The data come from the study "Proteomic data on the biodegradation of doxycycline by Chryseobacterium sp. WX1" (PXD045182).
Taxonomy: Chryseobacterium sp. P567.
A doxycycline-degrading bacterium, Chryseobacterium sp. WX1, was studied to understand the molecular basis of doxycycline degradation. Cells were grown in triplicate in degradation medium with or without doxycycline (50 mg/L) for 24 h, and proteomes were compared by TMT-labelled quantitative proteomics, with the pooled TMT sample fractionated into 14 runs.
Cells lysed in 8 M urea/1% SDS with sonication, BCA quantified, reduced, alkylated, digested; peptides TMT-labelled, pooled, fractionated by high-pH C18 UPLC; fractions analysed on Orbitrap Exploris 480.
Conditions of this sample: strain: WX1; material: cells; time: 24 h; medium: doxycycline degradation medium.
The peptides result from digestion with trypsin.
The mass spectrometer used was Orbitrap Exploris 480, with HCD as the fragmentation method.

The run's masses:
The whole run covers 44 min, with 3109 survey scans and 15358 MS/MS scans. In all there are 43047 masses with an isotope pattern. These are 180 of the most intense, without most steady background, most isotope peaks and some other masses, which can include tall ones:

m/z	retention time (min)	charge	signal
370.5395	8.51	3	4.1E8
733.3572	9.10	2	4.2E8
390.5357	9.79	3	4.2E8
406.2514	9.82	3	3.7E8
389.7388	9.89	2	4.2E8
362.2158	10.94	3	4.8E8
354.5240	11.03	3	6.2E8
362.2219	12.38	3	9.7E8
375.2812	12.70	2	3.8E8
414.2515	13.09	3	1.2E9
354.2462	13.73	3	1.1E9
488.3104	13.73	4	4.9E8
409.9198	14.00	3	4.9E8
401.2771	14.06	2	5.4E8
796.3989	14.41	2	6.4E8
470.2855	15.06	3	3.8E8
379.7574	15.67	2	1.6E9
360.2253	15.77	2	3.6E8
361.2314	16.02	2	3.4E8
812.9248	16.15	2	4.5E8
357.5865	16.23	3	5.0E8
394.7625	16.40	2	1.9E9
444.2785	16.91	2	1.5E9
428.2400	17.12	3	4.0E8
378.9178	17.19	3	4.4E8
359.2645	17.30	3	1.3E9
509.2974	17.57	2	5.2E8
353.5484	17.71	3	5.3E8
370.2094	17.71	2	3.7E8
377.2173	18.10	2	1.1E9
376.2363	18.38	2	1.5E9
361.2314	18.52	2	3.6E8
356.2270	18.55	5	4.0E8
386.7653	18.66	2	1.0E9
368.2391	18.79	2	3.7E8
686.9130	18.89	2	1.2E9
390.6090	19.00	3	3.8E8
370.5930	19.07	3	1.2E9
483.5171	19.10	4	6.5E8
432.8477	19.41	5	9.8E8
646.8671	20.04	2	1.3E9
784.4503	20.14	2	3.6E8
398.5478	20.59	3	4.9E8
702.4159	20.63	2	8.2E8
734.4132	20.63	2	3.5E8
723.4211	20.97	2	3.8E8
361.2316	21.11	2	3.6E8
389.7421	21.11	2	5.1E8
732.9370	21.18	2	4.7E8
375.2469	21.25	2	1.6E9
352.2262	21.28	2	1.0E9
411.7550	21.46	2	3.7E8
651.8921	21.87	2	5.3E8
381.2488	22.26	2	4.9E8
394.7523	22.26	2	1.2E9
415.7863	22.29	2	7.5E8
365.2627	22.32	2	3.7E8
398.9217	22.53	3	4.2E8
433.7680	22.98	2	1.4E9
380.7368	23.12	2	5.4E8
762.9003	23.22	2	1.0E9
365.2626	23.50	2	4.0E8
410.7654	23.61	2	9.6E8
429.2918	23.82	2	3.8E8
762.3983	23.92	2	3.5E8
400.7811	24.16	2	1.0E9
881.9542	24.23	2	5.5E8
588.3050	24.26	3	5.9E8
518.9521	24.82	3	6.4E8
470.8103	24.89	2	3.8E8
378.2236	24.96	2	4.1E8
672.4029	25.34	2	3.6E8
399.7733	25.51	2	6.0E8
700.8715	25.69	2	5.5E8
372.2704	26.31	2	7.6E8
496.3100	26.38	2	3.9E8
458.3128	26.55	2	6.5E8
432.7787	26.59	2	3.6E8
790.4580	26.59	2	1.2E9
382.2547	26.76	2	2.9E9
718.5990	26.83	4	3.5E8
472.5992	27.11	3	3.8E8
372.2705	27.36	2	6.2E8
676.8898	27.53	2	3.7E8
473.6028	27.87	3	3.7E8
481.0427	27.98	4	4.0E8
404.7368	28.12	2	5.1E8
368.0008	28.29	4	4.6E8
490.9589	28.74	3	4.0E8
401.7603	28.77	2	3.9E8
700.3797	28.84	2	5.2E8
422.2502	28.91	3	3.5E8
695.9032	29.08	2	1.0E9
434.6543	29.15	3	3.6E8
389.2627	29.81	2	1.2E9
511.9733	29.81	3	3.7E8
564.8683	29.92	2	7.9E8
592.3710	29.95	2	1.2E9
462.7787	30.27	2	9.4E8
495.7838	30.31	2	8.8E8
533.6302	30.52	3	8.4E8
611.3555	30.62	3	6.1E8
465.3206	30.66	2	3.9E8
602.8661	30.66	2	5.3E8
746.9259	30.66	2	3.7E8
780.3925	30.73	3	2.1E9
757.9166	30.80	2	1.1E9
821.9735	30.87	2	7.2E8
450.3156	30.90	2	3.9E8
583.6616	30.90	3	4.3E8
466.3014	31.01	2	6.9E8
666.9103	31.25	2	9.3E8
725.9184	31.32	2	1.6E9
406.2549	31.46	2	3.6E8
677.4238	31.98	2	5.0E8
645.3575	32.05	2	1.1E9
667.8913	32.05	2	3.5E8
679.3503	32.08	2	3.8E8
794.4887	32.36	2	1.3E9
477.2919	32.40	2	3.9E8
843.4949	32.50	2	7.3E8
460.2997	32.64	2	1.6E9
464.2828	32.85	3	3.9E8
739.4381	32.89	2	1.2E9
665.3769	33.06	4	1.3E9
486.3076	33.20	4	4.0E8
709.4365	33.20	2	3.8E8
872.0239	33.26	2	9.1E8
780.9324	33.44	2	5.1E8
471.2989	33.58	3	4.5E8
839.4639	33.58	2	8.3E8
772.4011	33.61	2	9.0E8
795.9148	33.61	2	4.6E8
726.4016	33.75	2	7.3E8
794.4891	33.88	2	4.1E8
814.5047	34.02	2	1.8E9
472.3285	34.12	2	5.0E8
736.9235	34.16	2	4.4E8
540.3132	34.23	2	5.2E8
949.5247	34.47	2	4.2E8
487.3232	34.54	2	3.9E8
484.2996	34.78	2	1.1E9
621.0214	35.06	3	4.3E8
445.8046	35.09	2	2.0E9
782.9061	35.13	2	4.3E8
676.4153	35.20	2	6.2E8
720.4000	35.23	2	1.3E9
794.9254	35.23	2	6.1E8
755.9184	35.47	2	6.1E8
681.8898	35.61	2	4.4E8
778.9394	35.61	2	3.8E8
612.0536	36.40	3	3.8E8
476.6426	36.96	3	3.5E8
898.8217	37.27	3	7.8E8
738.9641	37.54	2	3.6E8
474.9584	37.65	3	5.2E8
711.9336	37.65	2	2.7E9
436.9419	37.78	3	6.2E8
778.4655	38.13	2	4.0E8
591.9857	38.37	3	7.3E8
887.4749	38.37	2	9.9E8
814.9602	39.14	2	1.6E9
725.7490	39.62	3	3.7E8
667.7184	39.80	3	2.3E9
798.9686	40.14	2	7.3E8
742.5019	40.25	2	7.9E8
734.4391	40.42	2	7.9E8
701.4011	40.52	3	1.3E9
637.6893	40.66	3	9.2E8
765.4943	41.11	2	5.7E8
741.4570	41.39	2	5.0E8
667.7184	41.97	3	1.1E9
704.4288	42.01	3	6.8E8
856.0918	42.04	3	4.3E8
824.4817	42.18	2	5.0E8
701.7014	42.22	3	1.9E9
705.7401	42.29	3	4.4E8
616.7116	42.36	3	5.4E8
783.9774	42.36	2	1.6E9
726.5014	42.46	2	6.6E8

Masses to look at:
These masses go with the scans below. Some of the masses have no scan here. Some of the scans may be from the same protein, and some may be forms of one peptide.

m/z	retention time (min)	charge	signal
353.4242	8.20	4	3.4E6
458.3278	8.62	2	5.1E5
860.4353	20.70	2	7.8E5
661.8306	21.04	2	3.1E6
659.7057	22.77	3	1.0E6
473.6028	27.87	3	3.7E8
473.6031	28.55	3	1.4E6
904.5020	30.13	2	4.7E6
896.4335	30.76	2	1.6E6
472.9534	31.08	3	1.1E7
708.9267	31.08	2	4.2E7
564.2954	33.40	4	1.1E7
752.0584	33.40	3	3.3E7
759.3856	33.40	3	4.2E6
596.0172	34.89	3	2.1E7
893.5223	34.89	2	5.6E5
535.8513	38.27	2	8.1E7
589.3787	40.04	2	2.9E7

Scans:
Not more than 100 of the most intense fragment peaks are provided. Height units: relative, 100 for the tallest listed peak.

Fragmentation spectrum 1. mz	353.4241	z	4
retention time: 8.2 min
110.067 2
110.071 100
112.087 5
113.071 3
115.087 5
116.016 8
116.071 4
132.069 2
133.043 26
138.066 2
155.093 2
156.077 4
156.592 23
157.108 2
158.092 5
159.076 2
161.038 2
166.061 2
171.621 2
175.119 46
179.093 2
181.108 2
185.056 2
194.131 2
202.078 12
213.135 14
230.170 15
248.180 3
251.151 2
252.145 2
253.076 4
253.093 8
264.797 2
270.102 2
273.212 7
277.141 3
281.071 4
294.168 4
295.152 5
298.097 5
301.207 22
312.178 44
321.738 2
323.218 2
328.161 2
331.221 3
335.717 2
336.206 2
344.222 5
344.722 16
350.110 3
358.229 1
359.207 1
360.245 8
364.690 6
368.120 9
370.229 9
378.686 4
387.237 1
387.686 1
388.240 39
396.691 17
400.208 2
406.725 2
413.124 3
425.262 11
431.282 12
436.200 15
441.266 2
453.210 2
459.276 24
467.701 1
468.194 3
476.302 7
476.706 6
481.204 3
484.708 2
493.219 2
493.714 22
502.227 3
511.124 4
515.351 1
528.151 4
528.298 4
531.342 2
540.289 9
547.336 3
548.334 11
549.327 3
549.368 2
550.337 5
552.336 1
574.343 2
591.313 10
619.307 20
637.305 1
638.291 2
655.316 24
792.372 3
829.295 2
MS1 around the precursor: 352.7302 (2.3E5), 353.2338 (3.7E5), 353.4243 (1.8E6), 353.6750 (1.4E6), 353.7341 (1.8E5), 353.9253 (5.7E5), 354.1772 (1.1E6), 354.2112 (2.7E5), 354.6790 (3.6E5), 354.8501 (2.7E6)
Call: (tmt)-ASAC(cam)HDDIHR
Probability: 0.99
Fragment ions:
110.071  H immonium
175.119  y1
312.178  y2
388.240  b2
133.043  C(cam) immonium
655.316  y5
459.276  b3
156.592  y2++
493.714  b7++
301.207  b1
619.307  b4
396.691  y6++
230.170  whole tag
436.200  b6++
213.135  y3++
431.282  a3
425.262  y3
591.313  a4
540.289  y4
370.229  b2-H2O
368.120  int. HDD
360.245  a2
253.093  int. HD
273.212  a1
476.706  y7++
112.087  R-NH3 immonium
295.152  y2-NH3
158.092  y1-NH3
298.097  int. C(cam)H
528.151  int. C(cam)HDD
378.686  b5++
294.168  y2-H2O
468.194  y7-NH3++
792.372  y6
413.124  int. C(cam)HD
481.204  int. HDDI
328.161  y5++
441.266  b3-H2O
157.108  y1-H2O
484.708  b7-H2O++
251.151  int. IH
270.102  int. C(cam)H-CO
638.291  y5-NH3
264.797  y6+++
159.076  int. SA
467.701  y7-H2O++
637.305  y5-H2O
387.686  y6-H2O++

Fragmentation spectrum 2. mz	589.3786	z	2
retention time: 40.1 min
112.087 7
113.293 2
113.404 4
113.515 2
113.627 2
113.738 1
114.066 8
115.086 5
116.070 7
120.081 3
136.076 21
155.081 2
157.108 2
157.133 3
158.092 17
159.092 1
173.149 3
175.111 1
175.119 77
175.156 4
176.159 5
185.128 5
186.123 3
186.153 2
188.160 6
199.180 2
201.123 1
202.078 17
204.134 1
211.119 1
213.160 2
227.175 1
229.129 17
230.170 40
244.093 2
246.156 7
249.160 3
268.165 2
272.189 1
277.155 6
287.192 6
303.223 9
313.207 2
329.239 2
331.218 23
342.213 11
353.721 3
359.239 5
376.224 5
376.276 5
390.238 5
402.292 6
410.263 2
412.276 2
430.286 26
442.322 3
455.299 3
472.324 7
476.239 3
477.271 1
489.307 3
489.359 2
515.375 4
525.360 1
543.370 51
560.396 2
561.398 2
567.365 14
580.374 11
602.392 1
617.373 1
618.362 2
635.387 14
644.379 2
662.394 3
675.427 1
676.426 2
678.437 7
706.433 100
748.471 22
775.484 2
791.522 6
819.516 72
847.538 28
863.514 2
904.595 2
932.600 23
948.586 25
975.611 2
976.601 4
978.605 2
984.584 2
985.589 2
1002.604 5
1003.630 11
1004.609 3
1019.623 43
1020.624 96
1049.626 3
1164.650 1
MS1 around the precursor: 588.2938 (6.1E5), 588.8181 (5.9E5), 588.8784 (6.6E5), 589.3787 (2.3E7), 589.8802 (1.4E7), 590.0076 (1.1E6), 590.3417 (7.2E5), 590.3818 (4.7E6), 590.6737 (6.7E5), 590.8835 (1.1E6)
Call: (tmt)-TVLYLLAR
Probability: 0.99
Fragment ions:
706.433  b4
175.119  y1
819.516  b5
543.370  b3
230.170  whole tag
847.538  y7
430.286  b2
331.218  b1
932.600  b6
748.471  y6
136.076  Y immonium
229.129  y2-NH3
158.092  y1-NH3
635.387  y5
580.374  parent-H2O++
1003.630  b7
342.213  y3-NH3
303.223  a1
112.087  R-NH3 immonium
472.324  y4
678.437  a4
246.156  y2
277.155  int. LY
402.292  a2
791.522  a5
390.238  int. LYL
359.239  y3
376.224  int. VLY
185.128  int. LA
515.375  a3
249.160  int. LY-CO
455.299  y4-NH3
157.133  int. LA-CO
489.307  int. VLYL
618.362  y5-NH3
157.108  y1-H2O
199.180  int. LL-CO
412.276  b2-H2O
213.160  int. VL
227.175  int. LL
525.360  b3-H2O

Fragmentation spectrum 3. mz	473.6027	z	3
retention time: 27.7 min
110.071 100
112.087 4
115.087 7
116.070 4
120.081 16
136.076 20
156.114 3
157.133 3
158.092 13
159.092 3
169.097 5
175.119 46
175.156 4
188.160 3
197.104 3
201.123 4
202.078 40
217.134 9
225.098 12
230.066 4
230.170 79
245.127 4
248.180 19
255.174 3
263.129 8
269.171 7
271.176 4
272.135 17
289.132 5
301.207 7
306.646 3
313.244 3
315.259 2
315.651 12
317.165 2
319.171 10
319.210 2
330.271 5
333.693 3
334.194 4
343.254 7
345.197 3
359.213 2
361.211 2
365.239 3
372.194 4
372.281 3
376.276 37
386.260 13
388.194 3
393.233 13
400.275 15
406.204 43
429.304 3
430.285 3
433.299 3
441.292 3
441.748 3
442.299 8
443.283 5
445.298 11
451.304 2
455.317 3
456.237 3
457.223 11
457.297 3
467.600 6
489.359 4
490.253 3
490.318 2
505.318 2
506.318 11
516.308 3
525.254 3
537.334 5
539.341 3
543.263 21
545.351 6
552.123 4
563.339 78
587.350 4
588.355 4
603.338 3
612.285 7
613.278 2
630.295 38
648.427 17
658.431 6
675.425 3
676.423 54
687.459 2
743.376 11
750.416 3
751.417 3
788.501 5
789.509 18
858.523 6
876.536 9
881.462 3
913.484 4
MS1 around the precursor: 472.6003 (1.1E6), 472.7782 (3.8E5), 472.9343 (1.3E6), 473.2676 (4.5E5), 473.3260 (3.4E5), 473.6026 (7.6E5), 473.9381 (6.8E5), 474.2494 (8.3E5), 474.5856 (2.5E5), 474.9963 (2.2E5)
Call: (tmt)-YLGILSHSGSR
Probability: 0.99
Fragment ions:
110.071  H immonium
230.170  whole tag
563.339  b3
676.423  b4
175.119  y1
406.204  y4
630.295  y6
543.263  y5
136.076  Y immonium
789.509  b5
272.135  y5++
648.427  a4
393.233  b1
158.092  y1-NH3
225.098  int. SH
315.651  y6++
743.376  y7
506.318  b2
319.171  y3
876.536  b6
263.129  y5-H2O++
612.285  y6-H2O
858.523  b6-H2O
467.600  parent-H2O+++
201.123  int. LS
245.127  y2-NH3
372.194  y7++
112.087  R-NH3 immonium
913.484  y9
525.254  y5-H2O
197.104  int. SH-CO
365.239  a1
388.194  y4-H2O
306.646  y6-H2O++

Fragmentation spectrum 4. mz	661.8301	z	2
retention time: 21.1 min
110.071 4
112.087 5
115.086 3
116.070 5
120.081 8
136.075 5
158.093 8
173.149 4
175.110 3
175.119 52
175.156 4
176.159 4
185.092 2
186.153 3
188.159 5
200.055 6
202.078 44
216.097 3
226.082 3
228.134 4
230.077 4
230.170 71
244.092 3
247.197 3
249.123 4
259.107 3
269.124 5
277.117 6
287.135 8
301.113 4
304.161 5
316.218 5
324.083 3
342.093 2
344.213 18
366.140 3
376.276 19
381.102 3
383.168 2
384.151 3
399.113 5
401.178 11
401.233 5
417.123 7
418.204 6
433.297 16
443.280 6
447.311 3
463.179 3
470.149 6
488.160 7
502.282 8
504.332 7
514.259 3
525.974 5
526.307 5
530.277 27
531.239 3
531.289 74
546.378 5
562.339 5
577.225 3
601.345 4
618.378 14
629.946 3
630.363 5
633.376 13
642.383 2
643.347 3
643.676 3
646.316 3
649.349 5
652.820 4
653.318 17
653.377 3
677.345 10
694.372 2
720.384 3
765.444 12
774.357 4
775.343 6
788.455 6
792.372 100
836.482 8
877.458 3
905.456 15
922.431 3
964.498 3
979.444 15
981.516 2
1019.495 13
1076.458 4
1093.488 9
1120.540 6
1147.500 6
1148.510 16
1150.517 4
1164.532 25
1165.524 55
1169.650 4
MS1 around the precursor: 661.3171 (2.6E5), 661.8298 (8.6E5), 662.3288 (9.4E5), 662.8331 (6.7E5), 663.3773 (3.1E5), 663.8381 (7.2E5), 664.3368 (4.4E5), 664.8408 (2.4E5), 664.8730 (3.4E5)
Call: (tmt)-NGEFDINER
Probability: 0.99
Fragment ions:
792.372  b5
531.289  y4
230.170  whole tag
175.119  y1
530.277  b3
344.213  b1
653.318  parent-NH3++
905.456  b6
979.444  y8
1019.495  b7
401.178  y3-NH3
677.345  b4
502.282  a3
120.081  F immonium
158.093  y1-NH3
287.135  y2-NH3
775.343  b5-NH3
418.204  y3
277.117  int. EF
316.218  a1
112.087  R-NH3 immonium
304.161  y2
401.233  b2
649.349  a4
228.134  int. IN
249.123  int. EF-CO
652.820  parent-H2O++
774.357  b5-H2O
216.097  int. NE-CO
244.092  int. NE
877.458  a6
226.082  int. NE-H2O
514.259  y4-NH3
922.431  y7
646.316  y5
259.107  int. EF-H2O

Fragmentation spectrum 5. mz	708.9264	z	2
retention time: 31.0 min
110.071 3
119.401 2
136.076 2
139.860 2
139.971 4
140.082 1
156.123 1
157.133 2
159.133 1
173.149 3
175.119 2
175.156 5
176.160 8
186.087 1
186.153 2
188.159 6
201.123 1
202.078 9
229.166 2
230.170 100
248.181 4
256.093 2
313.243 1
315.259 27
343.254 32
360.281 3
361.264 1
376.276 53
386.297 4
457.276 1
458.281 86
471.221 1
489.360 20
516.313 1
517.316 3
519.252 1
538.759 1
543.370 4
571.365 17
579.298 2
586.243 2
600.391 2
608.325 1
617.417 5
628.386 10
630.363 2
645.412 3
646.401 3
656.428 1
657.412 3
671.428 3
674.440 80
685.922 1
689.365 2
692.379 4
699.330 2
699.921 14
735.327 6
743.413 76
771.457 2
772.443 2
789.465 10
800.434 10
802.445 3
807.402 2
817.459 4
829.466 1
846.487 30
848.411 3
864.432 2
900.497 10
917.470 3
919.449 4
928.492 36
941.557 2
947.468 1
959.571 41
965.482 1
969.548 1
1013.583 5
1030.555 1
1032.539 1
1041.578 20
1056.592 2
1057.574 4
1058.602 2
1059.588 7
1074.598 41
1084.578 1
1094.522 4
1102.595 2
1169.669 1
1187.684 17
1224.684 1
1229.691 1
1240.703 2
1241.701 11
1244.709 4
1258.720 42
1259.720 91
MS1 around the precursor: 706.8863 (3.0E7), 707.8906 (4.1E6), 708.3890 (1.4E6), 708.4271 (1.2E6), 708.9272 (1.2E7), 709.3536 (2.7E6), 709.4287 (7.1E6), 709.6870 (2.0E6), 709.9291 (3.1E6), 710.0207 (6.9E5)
Call: (tmt)-IDLGDGQIK(tmt)
Probability: 0.99
Fragment ions:
230.170  whole tag
458.281  b2
674.440  y4
743.413  b5
376.276  y1
959.571  y7
1074.598  y8
928.492  b7
343.254  b1
846.487  y6
315.259  a1
1041.578  b8
489.360  y2
571.365  b3
699.921  parent-H2O++
628.386  b4
789.465  y5
900.497  a7
800.434  b6
617.417  y3
1013.583  a8
543.370  a3
1057.574  y8-NH3
657.412  y4-NH3
600.391  y3-NH3
772.443  y5-NH3
1056.592  y8-H2O
771.457  y5-H2O
941.557  y7-H2O
829.466  y6-NH3
186.087  int. GQ
656.428  y4-H2O

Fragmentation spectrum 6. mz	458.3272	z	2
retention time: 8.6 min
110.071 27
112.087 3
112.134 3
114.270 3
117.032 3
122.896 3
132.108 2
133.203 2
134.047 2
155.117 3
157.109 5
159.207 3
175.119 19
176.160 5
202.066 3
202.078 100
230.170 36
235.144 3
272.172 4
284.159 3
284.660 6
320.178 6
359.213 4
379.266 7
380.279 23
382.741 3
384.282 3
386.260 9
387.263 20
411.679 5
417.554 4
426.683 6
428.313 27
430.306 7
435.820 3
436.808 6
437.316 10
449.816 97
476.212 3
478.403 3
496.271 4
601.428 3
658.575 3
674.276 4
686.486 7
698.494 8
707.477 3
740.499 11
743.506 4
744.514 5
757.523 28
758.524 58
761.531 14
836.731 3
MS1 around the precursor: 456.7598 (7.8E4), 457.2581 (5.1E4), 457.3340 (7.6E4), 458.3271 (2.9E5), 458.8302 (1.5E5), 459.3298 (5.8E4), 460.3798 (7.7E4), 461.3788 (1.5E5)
Call: unknown

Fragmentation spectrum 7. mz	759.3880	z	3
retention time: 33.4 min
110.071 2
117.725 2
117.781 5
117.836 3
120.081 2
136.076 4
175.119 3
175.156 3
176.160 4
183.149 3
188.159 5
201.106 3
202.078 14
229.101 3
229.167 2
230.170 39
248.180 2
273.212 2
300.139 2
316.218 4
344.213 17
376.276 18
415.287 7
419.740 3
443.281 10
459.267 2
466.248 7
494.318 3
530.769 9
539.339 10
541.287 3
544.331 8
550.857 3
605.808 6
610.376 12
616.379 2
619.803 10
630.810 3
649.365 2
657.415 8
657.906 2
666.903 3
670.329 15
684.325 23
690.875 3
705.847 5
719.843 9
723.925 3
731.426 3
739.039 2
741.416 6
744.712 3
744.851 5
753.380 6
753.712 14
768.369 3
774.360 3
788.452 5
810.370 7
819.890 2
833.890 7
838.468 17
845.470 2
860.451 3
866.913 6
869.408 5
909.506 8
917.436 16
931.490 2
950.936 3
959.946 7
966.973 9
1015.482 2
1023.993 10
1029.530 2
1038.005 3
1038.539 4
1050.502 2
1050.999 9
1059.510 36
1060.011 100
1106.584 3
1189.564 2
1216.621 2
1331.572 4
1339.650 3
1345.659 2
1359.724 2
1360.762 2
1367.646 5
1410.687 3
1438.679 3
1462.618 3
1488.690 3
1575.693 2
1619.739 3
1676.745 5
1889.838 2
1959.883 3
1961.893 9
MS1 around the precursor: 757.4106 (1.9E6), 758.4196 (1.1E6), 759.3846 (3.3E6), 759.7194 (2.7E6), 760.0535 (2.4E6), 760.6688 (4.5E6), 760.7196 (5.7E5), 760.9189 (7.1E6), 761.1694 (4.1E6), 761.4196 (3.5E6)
Call: unidentified

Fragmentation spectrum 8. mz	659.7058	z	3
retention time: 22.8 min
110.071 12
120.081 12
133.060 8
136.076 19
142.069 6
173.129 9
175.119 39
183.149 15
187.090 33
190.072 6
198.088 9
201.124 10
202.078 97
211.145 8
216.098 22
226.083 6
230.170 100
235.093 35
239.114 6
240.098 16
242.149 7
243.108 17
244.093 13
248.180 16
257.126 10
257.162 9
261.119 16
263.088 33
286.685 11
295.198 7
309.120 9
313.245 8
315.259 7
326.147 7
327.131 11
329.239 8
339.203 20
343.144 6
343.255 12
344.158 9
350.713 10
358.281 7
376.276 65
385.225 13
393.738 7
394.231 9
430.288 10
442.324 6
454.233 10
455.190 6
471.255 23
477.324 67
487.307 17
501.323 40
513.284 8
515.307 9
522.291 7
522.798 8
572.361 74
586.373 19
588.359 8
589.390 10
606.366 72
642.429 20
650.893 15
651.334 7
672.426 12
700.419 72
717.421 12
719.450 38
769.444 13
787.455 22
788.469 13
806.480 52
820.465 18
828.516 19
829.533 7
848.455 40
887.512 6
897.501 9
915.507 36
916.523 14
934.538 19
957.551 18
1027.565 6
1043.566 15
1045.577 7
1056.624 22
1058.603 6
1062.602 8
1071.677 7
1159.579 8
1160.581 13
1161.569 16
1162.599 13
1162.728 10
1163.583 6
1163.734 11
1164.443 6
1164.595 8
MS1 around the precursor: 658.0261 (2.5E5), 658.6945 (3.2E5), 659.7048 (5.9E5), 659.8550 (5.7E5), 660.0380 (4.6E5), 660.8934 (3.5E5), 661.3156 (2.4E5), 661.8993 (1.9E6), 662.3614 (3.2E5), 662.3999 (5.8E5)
Call: (tmt)-ISAAQSQQQSLETK(tmt)
Probability: 0.99
Fragment ions:
230.170  whole tag
572.361  b4
606.366  y3
700.419  b5
477.324  y2
376.276  y1
806.480  y5
501.323  b3
719.450  y4
915.507  b7
787.455  b6
934.538  y6
1043.566  b8
916.523  y6-H2O
788.469  y5-H2O
769.444  b6-H2O
343.255  b1
672.426  a5
430.288  b2
897.501  b7-H2O
344.158  int. QSQ
588.359  y3-H2O
522.798  y7-H2O++
1062.602  y7
315.259  a1
1045.577  y7-NH3
326.147  int. QSQ-H2O
887.512  a7

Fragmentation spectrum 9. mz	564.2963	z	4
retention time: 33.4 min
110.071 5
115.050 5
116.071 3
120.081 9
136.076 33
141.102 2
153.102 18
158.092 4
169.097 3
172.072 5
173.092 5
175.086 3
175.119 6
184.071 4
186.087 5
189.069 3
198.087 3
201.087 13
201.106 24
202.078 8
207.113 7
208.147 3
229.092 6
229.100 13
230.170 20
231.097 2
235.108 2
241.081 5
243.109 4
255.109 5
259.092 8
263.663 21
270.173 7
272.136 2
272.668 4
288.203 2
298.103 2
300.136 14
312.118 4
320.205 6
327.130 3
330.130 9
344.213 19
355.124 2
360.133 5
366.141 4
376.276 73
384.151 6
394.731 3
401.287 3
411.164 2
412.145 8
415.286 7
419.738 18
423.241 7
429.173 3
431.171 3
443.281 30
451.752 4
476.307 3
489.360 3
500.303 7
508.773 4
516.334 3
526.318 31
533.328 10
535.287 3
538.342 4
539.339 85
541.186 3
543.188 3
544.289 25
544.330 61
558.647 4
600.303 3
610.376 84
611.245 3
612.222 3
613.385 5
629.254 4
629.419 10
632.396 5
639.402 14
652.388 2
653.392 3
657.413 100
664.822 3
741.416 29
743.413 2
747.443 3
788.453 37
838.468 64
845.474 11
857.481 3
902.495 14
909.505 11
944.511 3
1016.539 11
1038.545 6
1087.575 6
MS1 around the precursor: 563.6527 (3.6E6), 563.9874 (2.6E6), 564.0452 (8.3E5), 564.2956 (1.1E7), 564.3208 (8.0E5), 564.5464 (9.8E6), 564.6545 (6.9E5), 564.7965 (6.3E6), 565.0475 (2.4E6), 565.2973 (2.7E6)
Call: (tmt)-NVTLMGGNAEEAPMAYK(tmt)
Probability: 0.99
Fragment ions:
657.413  b4
539.339  y2
610.376  y3
376.276  y1
838.468  y5
544.330  b3
788.453  b5
136.076  Y immonium
526.318  b3-H2O
443.281  b2
741.416  y4
201.106  int. PM-CO
230.170  whole tag
344.213  b1
419.738  y5++
639.402  b4-H2O
902.495  b7
300.136  int. APM
229.100  int. PM
201.087  int. AE
909.505  y6
845.474  b6
1016.539  b8
629.419  a4
330.130  int. AEE
259.092  int. EE
415.286  a2
270.173  y2++
207.113  int. AY-CO
1087.575  b9
229.092  int. GGN
1038.545  y7
172.072  int. GN
186.087  int. NA
360.133  int. MGGN
173.092  int. AE-CO
115.050  int. GG
241.081  int. EE-H2O
312.118  int. AEE-H2O
158.092  int. NA-CO
243.109  int. GNA
189.069  int. MG
516.334  a3
169.097  int. AP
141.102  int. AP-CO
235.108  int. AY
231.097  int. EE-CO

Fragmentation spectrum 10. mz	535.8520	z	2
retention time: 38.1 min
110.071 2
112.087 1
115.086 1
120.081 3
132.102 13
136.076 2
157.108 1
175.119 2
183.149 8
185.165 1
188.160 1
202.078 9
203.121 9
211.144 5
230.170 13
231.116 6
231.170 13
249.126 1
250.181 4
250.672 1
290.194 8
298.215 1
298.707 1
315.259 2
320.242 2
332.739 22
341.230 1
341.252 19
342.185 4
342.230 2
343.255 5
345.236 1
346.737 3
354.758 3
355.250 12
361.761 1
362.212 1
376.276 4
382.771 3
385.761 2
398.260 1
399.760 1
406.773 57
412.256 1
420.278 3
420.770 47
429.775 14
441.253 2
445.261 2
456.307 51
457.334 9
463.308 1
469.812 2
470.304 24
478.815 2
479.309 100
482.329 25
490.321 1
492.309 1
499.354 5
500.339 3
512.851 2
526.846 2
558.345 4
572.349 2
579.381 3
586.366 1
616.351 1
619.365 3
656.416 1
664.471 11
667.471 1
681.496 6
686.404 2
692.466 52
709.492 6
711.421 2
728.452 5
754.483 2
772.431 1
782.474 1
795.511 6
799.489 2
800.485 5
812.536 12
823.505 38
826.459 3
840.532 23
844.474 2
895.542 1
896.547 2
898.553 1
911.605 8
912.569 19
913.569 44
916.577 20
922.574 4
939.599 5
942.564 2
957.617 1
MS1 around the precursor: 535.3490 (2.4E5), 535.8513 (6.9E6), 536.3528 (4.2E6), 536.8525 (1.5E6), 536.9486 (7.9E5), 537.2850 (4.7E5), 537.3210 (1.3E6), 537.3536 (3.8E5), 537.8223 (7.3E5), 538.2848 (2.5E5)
Call: (tmt)-LRPIMVL
Probability: 0.90
Fragment ions:
692.466  b4-NH3
420.770  b5++
823.505  b5-NH3
482.329  b2-NH3
470.304  b6++
840.532  b5
132.102  y1
231.170  y2
230.170  whole tag
812.536  a5
355.250  b4++
911.605  a6
709.492  b4
681.496  a4
499.354  b2
728.452  y6
939.599  b6
343.255  b1
342.185  int. PIM
922.574  b6-NH3
579.381  b3-NH3
346.737  b4-NH3++
572.349  y5
526.846  parent-H2O++
441.253  int. PIMV
711.421  y6-NH3
315.259  a1
412.256  b5-NH3++
362.212  y3
112.087  R-NH3 immonium

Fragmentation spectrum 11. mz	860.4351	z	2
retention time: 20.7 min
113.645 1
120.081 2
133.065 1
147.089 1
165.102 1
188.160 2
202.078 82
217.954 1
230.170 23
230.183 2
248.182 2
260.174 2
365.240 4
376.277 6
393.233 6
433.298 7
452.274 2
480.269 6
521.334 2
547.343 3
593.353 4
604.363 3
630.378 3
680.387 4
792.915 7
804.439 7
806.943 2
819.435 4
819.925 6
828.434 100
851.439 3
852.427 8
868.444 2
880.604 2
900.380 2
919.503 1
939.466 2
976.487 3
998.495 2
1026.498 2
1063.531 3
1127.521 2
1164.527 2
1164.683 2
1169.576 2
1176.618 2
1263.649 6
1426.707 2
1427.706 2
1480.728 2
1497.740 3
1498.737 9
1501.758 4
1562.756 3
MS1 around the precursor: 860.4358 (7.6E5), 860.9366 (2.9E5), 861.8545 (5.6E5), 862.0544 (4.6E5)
Call: (tmt)-YSLSGDSSM(ox)NGK(tmt)
Probability: 0.99
Fragment ions:
828.434  parent-CH4SO++
230.170  whole tag
852.427  b6
804.439  y6-CH4SO
433.298  y2
393.233  b1
376.277  y1
1263.649  y11-CH4SO
480.269  b2
365.240  a1
593.353  b3
680.387  b4
1063.531  y9-CH4SO
547.343  y3
630.378  y4-CH4SO
976.487  y8-CH4SO
851.439  parent-H2O++
1127.521  y9
1026.498  b8
1176.618  y10-CH4SO
868.444  y6
452.274  a2
939.466  b7

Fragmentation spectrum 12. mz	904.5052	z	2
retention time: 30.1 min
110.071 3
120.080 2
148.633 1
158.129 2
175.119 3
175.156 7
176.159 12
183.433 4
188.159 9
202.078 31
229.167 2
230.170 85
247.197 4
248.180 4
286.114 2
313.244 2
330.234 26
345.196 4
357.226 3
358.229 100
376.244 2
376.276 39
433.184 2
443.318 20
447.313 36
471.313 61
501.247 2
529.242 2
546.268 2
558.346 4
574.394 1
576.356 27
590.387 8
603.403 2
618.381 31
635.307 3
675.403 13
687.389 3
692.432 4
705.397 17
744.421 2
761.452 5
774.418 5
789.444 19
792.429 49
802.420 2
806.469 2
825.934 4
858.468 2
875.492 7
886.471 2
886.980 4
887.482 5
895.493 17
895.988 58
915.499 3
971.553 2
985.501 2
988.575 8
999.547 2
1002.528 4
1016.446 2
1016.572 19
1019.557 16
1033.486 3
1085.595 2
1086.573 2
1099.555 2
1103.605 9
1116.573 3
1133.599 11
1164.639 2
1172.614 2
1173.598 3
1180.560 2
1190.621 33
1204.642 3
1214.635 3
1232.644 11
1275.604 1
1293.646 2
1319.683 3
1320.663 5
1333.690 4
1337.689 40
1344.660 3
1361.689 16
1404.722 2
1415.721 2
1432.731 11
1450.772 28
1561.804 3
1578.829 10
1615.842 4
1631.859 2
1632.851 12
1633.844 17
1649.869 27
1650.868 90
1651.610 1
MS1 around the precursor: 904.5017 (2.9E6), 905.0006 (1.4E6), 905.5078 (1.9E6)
Call: (tmt)-QIFGNNISEEAK(tmt)
Probability: 0.99
Fragment ions:
358.229  b1
230.170  whole tag
471.313  b2
895.988  parent-NH3++
792.429  y5
1337.689  y10
376.276  y1
447.313  y2
1190.621  y9
618.381  b3
1450.772  y11
576.356  y3
330.234  a1
443.318  a2
789.444  b5
1016.572  b7
705.397  y4
895.493  parent-H2O++
1019.557  y7
1361.689  b10
675.403  b4
1232.644  b9
1432.731  b11
1133.599  y8
1103.605  b8
988.575  a7
590.387  a3
761.452  a5
774.418  y5-H2O
1320.663  y10-NH3
1002.528  y7-NH3
558.346  y3-H2O
1333.690  a10
1319.683  y10-H2O
1173.598  y9-NH3
1214.635  b9-H2O
687.389  y4-H2O
1344.660  b10-NH3
1116.573  y8-NH3
1085.595  b8-H2O
1086.573  b8-NH3
1172.614  y9-H2O
999.547  b7-NH3
286.114  int. GNN
120.080  F immonium
433.184  int. FGNN

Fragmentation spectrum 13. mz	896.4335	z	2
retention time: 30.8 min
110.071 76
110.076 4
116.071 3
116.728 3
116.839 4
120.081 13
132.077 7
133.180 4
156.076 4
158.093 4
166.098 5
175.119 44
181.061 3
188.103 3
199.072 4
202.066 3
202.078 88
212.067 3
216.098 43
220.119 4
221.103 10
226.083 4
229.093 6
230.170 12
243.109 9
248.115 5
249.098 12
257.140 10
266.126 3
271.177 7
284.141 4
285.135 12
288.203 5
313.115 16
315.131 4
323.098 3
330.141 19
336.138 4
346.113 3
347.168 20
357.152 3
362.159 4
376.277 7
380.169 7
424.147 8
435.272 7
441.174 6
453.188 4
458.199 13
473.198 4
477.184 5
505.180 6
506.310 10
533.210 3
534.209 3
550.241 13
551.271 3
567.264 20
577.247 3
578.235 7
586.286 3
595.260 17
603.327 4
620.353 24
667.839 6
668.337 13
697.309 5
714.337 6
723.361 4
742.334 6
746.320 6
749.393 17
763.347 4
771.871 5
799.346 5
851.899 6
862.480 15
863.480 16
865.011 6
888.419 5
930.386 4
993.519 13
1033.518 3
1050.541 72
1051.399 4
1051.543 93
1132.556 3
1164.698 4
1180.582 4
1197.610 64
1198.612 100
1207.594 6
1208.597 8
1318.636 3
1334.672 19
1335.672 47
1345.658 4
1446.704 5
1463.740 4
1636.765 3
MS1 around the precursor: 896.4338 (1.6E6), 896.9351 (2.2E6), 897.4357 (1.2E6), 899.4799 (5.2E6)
Call: TNNQHFGMIENAFIR
Probability: 0.99
Fragment ions:
1051.543  y9 iso1
110.071  H immonium
1050.541  y9
1197.610  y10
175.119  y1
216.098  b2
620.353  y5
567.264  a5
330.141  b3
1334.672  y11
749.393  y6
595.260  b5
313.115  b3-NH3
863.480  y7 iso1
862.480  y7
120.081  F immonium
993.519  y8
458.199  b4
285.135  int. HF
506.310  y4
257.140  int. HF-CO
243.109  int. NQ
271.177  y2-NH3
380.169  int. NQH
578.235  b5-NH3
435.272  y3
229.093  int. NN
714.337  a6
667.839  y11++
742.334  b6
441.174  b4-NH3
288.203  y2
799.346  b7
930.386  b8
723.361  y12-NH3++
158.093  y1-NH3
1180.582  y10-NH3
603.327  y5-NH3
315.131  int. ENA
473.198  int. HFGM
336.138  int. FGM
199.072  b2-NH3
266.126  int. QH
1033.518  y9-NH3
577.247  b5-H2O
357.152  int. NNQ
188.103  a2

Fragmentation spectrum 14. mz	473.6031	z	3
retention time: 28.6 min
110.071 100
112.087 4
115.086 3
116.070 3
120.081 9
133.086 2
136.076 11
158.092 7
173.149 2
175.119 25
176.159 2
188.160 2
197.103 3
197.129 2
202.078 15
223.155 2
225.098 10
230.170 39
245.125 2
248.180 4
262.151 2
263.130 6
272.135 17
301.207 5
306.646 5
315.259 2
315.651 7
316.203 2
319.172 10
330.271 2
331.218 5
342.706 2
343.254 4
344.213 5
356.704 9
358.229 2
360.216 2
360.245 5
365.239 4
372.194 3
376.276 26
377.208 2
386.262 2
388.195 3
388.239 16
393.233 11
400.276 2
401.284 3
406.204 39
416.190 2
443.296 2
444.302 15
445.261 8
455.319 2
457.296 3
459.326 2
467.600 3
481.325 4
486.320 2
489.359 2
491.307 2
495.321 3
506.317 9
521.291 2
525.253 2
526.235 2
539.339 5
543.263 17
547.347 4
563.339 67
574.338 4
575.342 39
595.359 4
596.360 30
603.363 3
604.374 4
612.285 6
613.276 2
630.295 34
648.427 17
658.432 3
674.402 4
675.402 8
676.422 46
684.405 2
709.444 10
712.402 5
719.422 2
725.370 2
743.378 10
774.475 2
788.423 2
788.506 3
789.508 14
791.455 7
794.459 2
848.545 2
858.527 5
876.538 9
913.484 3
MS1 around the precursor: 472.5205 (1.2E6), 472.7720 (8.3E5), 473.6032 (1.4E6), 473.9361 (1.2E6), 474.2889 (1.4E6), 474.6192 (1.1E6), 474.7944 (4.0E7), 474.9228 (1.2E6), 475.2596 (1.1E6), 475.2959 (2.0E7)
Same precursor as scan 3. Recurring here: scan 3's y4, y5, y5++, y6, y6++, y7, y7++ and y9.
Call: (tmt)-YLGILSHSGSR
Probability: 0.99
Fragment ions:
110.071  H immonium
563.339  b3
676.422  b4
230.170  whole tag
406.204  y4
630.295  y6
175.119  y1
272.135  y5++
543.263  y5
648.427  a4
789.508  b5
136.076  Y immonium
393.233  b1
225.098  int. SH
743.378  y7
319.172  y3
506.317  b2
876.538  b6
158.092  y1-NH3
315.651  y6++
263.130  y5-H2O++
612.285  y6-H2O
306.646  y6-H2O++
858.527  b6-H2O
365.239  a1
112.087  R-NH3 immonium
197.103  int. SH-CO
913.484  y9
388.195  y4-H2O
372.194  y7++
467.600  parent-H2O+++
526.235  y5-NH3
725.370  y7-H2O
245.125  y2-NH3
525.253  y5-H2O
262.151  y2
848.545  a6

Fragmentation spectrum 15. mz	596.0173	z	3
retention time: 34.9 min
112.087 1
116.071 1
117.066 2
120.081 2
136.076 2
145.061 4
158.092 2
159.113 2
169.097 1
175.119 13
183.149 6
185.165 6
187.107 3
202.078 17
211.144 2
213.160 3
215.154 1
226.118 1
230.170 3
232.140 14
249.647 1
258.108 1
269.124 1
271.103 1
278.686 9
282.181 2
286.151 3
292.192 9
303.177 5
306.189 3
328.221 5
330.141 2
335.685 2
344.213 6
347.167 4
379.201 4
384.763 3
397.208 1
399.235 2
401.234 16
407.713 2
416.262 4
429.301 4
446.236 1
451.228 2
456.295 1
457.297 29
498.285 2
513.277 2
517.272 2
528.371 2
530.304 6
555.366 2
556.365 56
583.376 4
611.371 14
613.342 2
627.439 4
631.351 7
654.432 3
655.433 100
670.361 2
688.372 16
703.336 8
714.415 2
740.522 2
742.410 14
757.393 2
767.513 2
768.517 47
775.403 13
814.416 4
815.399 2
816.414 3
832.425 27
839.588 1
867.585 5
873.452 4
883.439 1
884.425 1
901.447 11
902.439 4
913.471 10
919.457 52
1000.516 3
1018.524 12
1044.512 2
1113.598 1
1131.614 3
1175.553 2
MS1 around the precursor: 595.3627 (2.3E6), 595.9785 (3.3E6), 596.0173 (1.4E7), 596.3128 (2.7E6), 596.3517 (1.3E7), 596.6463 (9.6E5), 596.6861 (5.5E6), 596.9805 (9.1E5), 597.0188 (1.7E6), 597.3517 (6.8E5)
Call: (tmt)-NIVVLVSGSGTNLQR
Probability: 0.99
Fragment ions:
655.433  b4
556.365  b3
919.457  y9
768.517  b5
457.297  b2
832.425  y8
688.372  y6
175.119  y1
775.403  y7
1018.524  y10
901.447  y9-H2O
631.351  y5
344.213  b1
530.304  y4
185.165  int. IV-CO
867.585  b6
303.177  y2
814.416  y8-H2O
429.301  a2
627.439  a4
145.061  int. SG
902.439  y9-NH3
379.201  y7-H2O++
416.262  y3
230.170  whole tag
187.107  int. VS
286.151  y2-NH3
1000.516  y10-H2O
213.160  int. IV
1131.614  y11
815.399  y8-NH3
117.066  int. SG-CO
513.277  y4-NH3
757.393  y7-H2O
528.371  a3
159.113  int. VS-CO
158.092  y1-NH3
613.342  y5-H2O
740.522  a5
670.361  y6-H2O
335.685  y6-H2O++
407.713  y8-H2O++
399.235  y3-NH3
451.228  y9-H2O++
839.588  a6
112.087  R-NH3 immonium
1113.598  y11-H2O
169.097  int. VS-H2O

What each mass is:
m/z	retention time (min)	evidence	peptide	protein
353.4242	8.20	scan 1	(tmt)-ASAC(cam)HDDIHR	3'-phosphate/5'-hydroxy nucleic acid ligase (A0A411DPA7)
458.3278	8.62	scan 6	no label	-
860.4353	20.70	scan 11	(tmt)-YSLSGDSSM(ox)NGK(tmt)	TerD family protein (A0A411DJW9)
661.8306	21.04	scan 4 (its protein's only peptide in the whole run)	(tmt)-NGEFDINER	T9SS type A sorting domain-containing protein (A0A411DI76) (rests on one peptide)
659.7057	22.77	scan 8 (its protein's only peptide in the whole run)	(tmt)-ISAAQSQQQSLETK(tmt)	HlyD family secretion protein (A0A411DLU6) (rests on one peptide)
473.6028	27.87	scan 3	(tmt)-YLGILSHSGSR	3'-phosphate/5'-hydroxy nucleic acid ligase (A0A411DPA7)
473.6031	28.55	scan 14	(tmt)-YLGILSHSGSR	3'-phosphate/5'-hydroxy nucleic acid ligase (A0A411DPA7)
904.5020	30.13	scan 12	(tmt)-QIFGNNISEEAK(tmt)	a variant or close relative of 3'-phosphate/5'-hydroxy nucleic acid ligase (A0A411DPA7)
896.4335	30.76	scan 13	TNNQHFGMIENAFIR	TerD family protein (A0A411DJW9)
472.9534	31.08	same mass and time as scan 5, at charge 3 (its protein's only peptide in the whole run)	(tmt)-IDLGDGQIK(tmt)	Thioredoxin family protein (A0A411DHY6) (rests on one peptide)
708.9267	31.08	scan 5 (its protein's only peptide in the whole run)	(tmt)-IDLGDGQIK(tmt)	Thioredoxin family protein (A0A411DHY6) (rests on one peptide)
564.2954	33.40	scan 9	(tmt)-NVTLMGGNAEEAPMAYK(tmt)	a variant or close relative of 3'-phosphate/5'-hydroxy nucleic acid ligase (A0A411DPA7)
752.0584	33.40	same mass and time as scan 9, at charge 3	(tmt)-NVTLMGGNAEEAPMAYK(tmt)	a variant or close relative of 3'-phosphate/5'-hydroxy nucleic acid ligase (A0A411DPA7)
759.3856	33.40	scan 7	no label	-
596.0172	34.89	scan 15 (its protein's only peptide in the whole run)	(tmt)-NIVVLVSGSGTNLQR	purN (rests on one peptide)
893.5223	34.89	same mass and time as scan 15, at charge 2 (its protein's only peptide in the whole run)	(tmt)-NIVVLVSGSGTNLQR	purN (rests on one peptide)
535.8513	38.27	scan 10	(tmt)-LRPIMVL	Polyprenyl synthetase family protein (A0A4U8W1I2)
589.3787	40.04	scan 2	(tmt)-TVLYLLAR	Polyprenyl synthetase family protein (A0A4U8W1I2)

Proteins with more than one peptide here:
- Scans 1, 3, 9, 12 and 14: 4 peptides of 3'-phosphate/5'-hydroxy nucleic acid ligase (EU348_13455, A0A411DPA7, Chryseobacterium indologenes) or of its close relatives.
- Scans 2 and 10: 2 peptides of Polyprenyl synthetase family protein (EG352_20840, A0A4U8W1I2, Chryseobacterium indologenes). These scans cover residues 42-48 and 235-242 of its 323 residues.
- Scans 11 and 13: 2 peptides of TerD family protein (EU348_05440, A0A411DJW9, Chryseobacterium indologenes). These scans cover residues 147-161 and 173-184 of its 225 residues.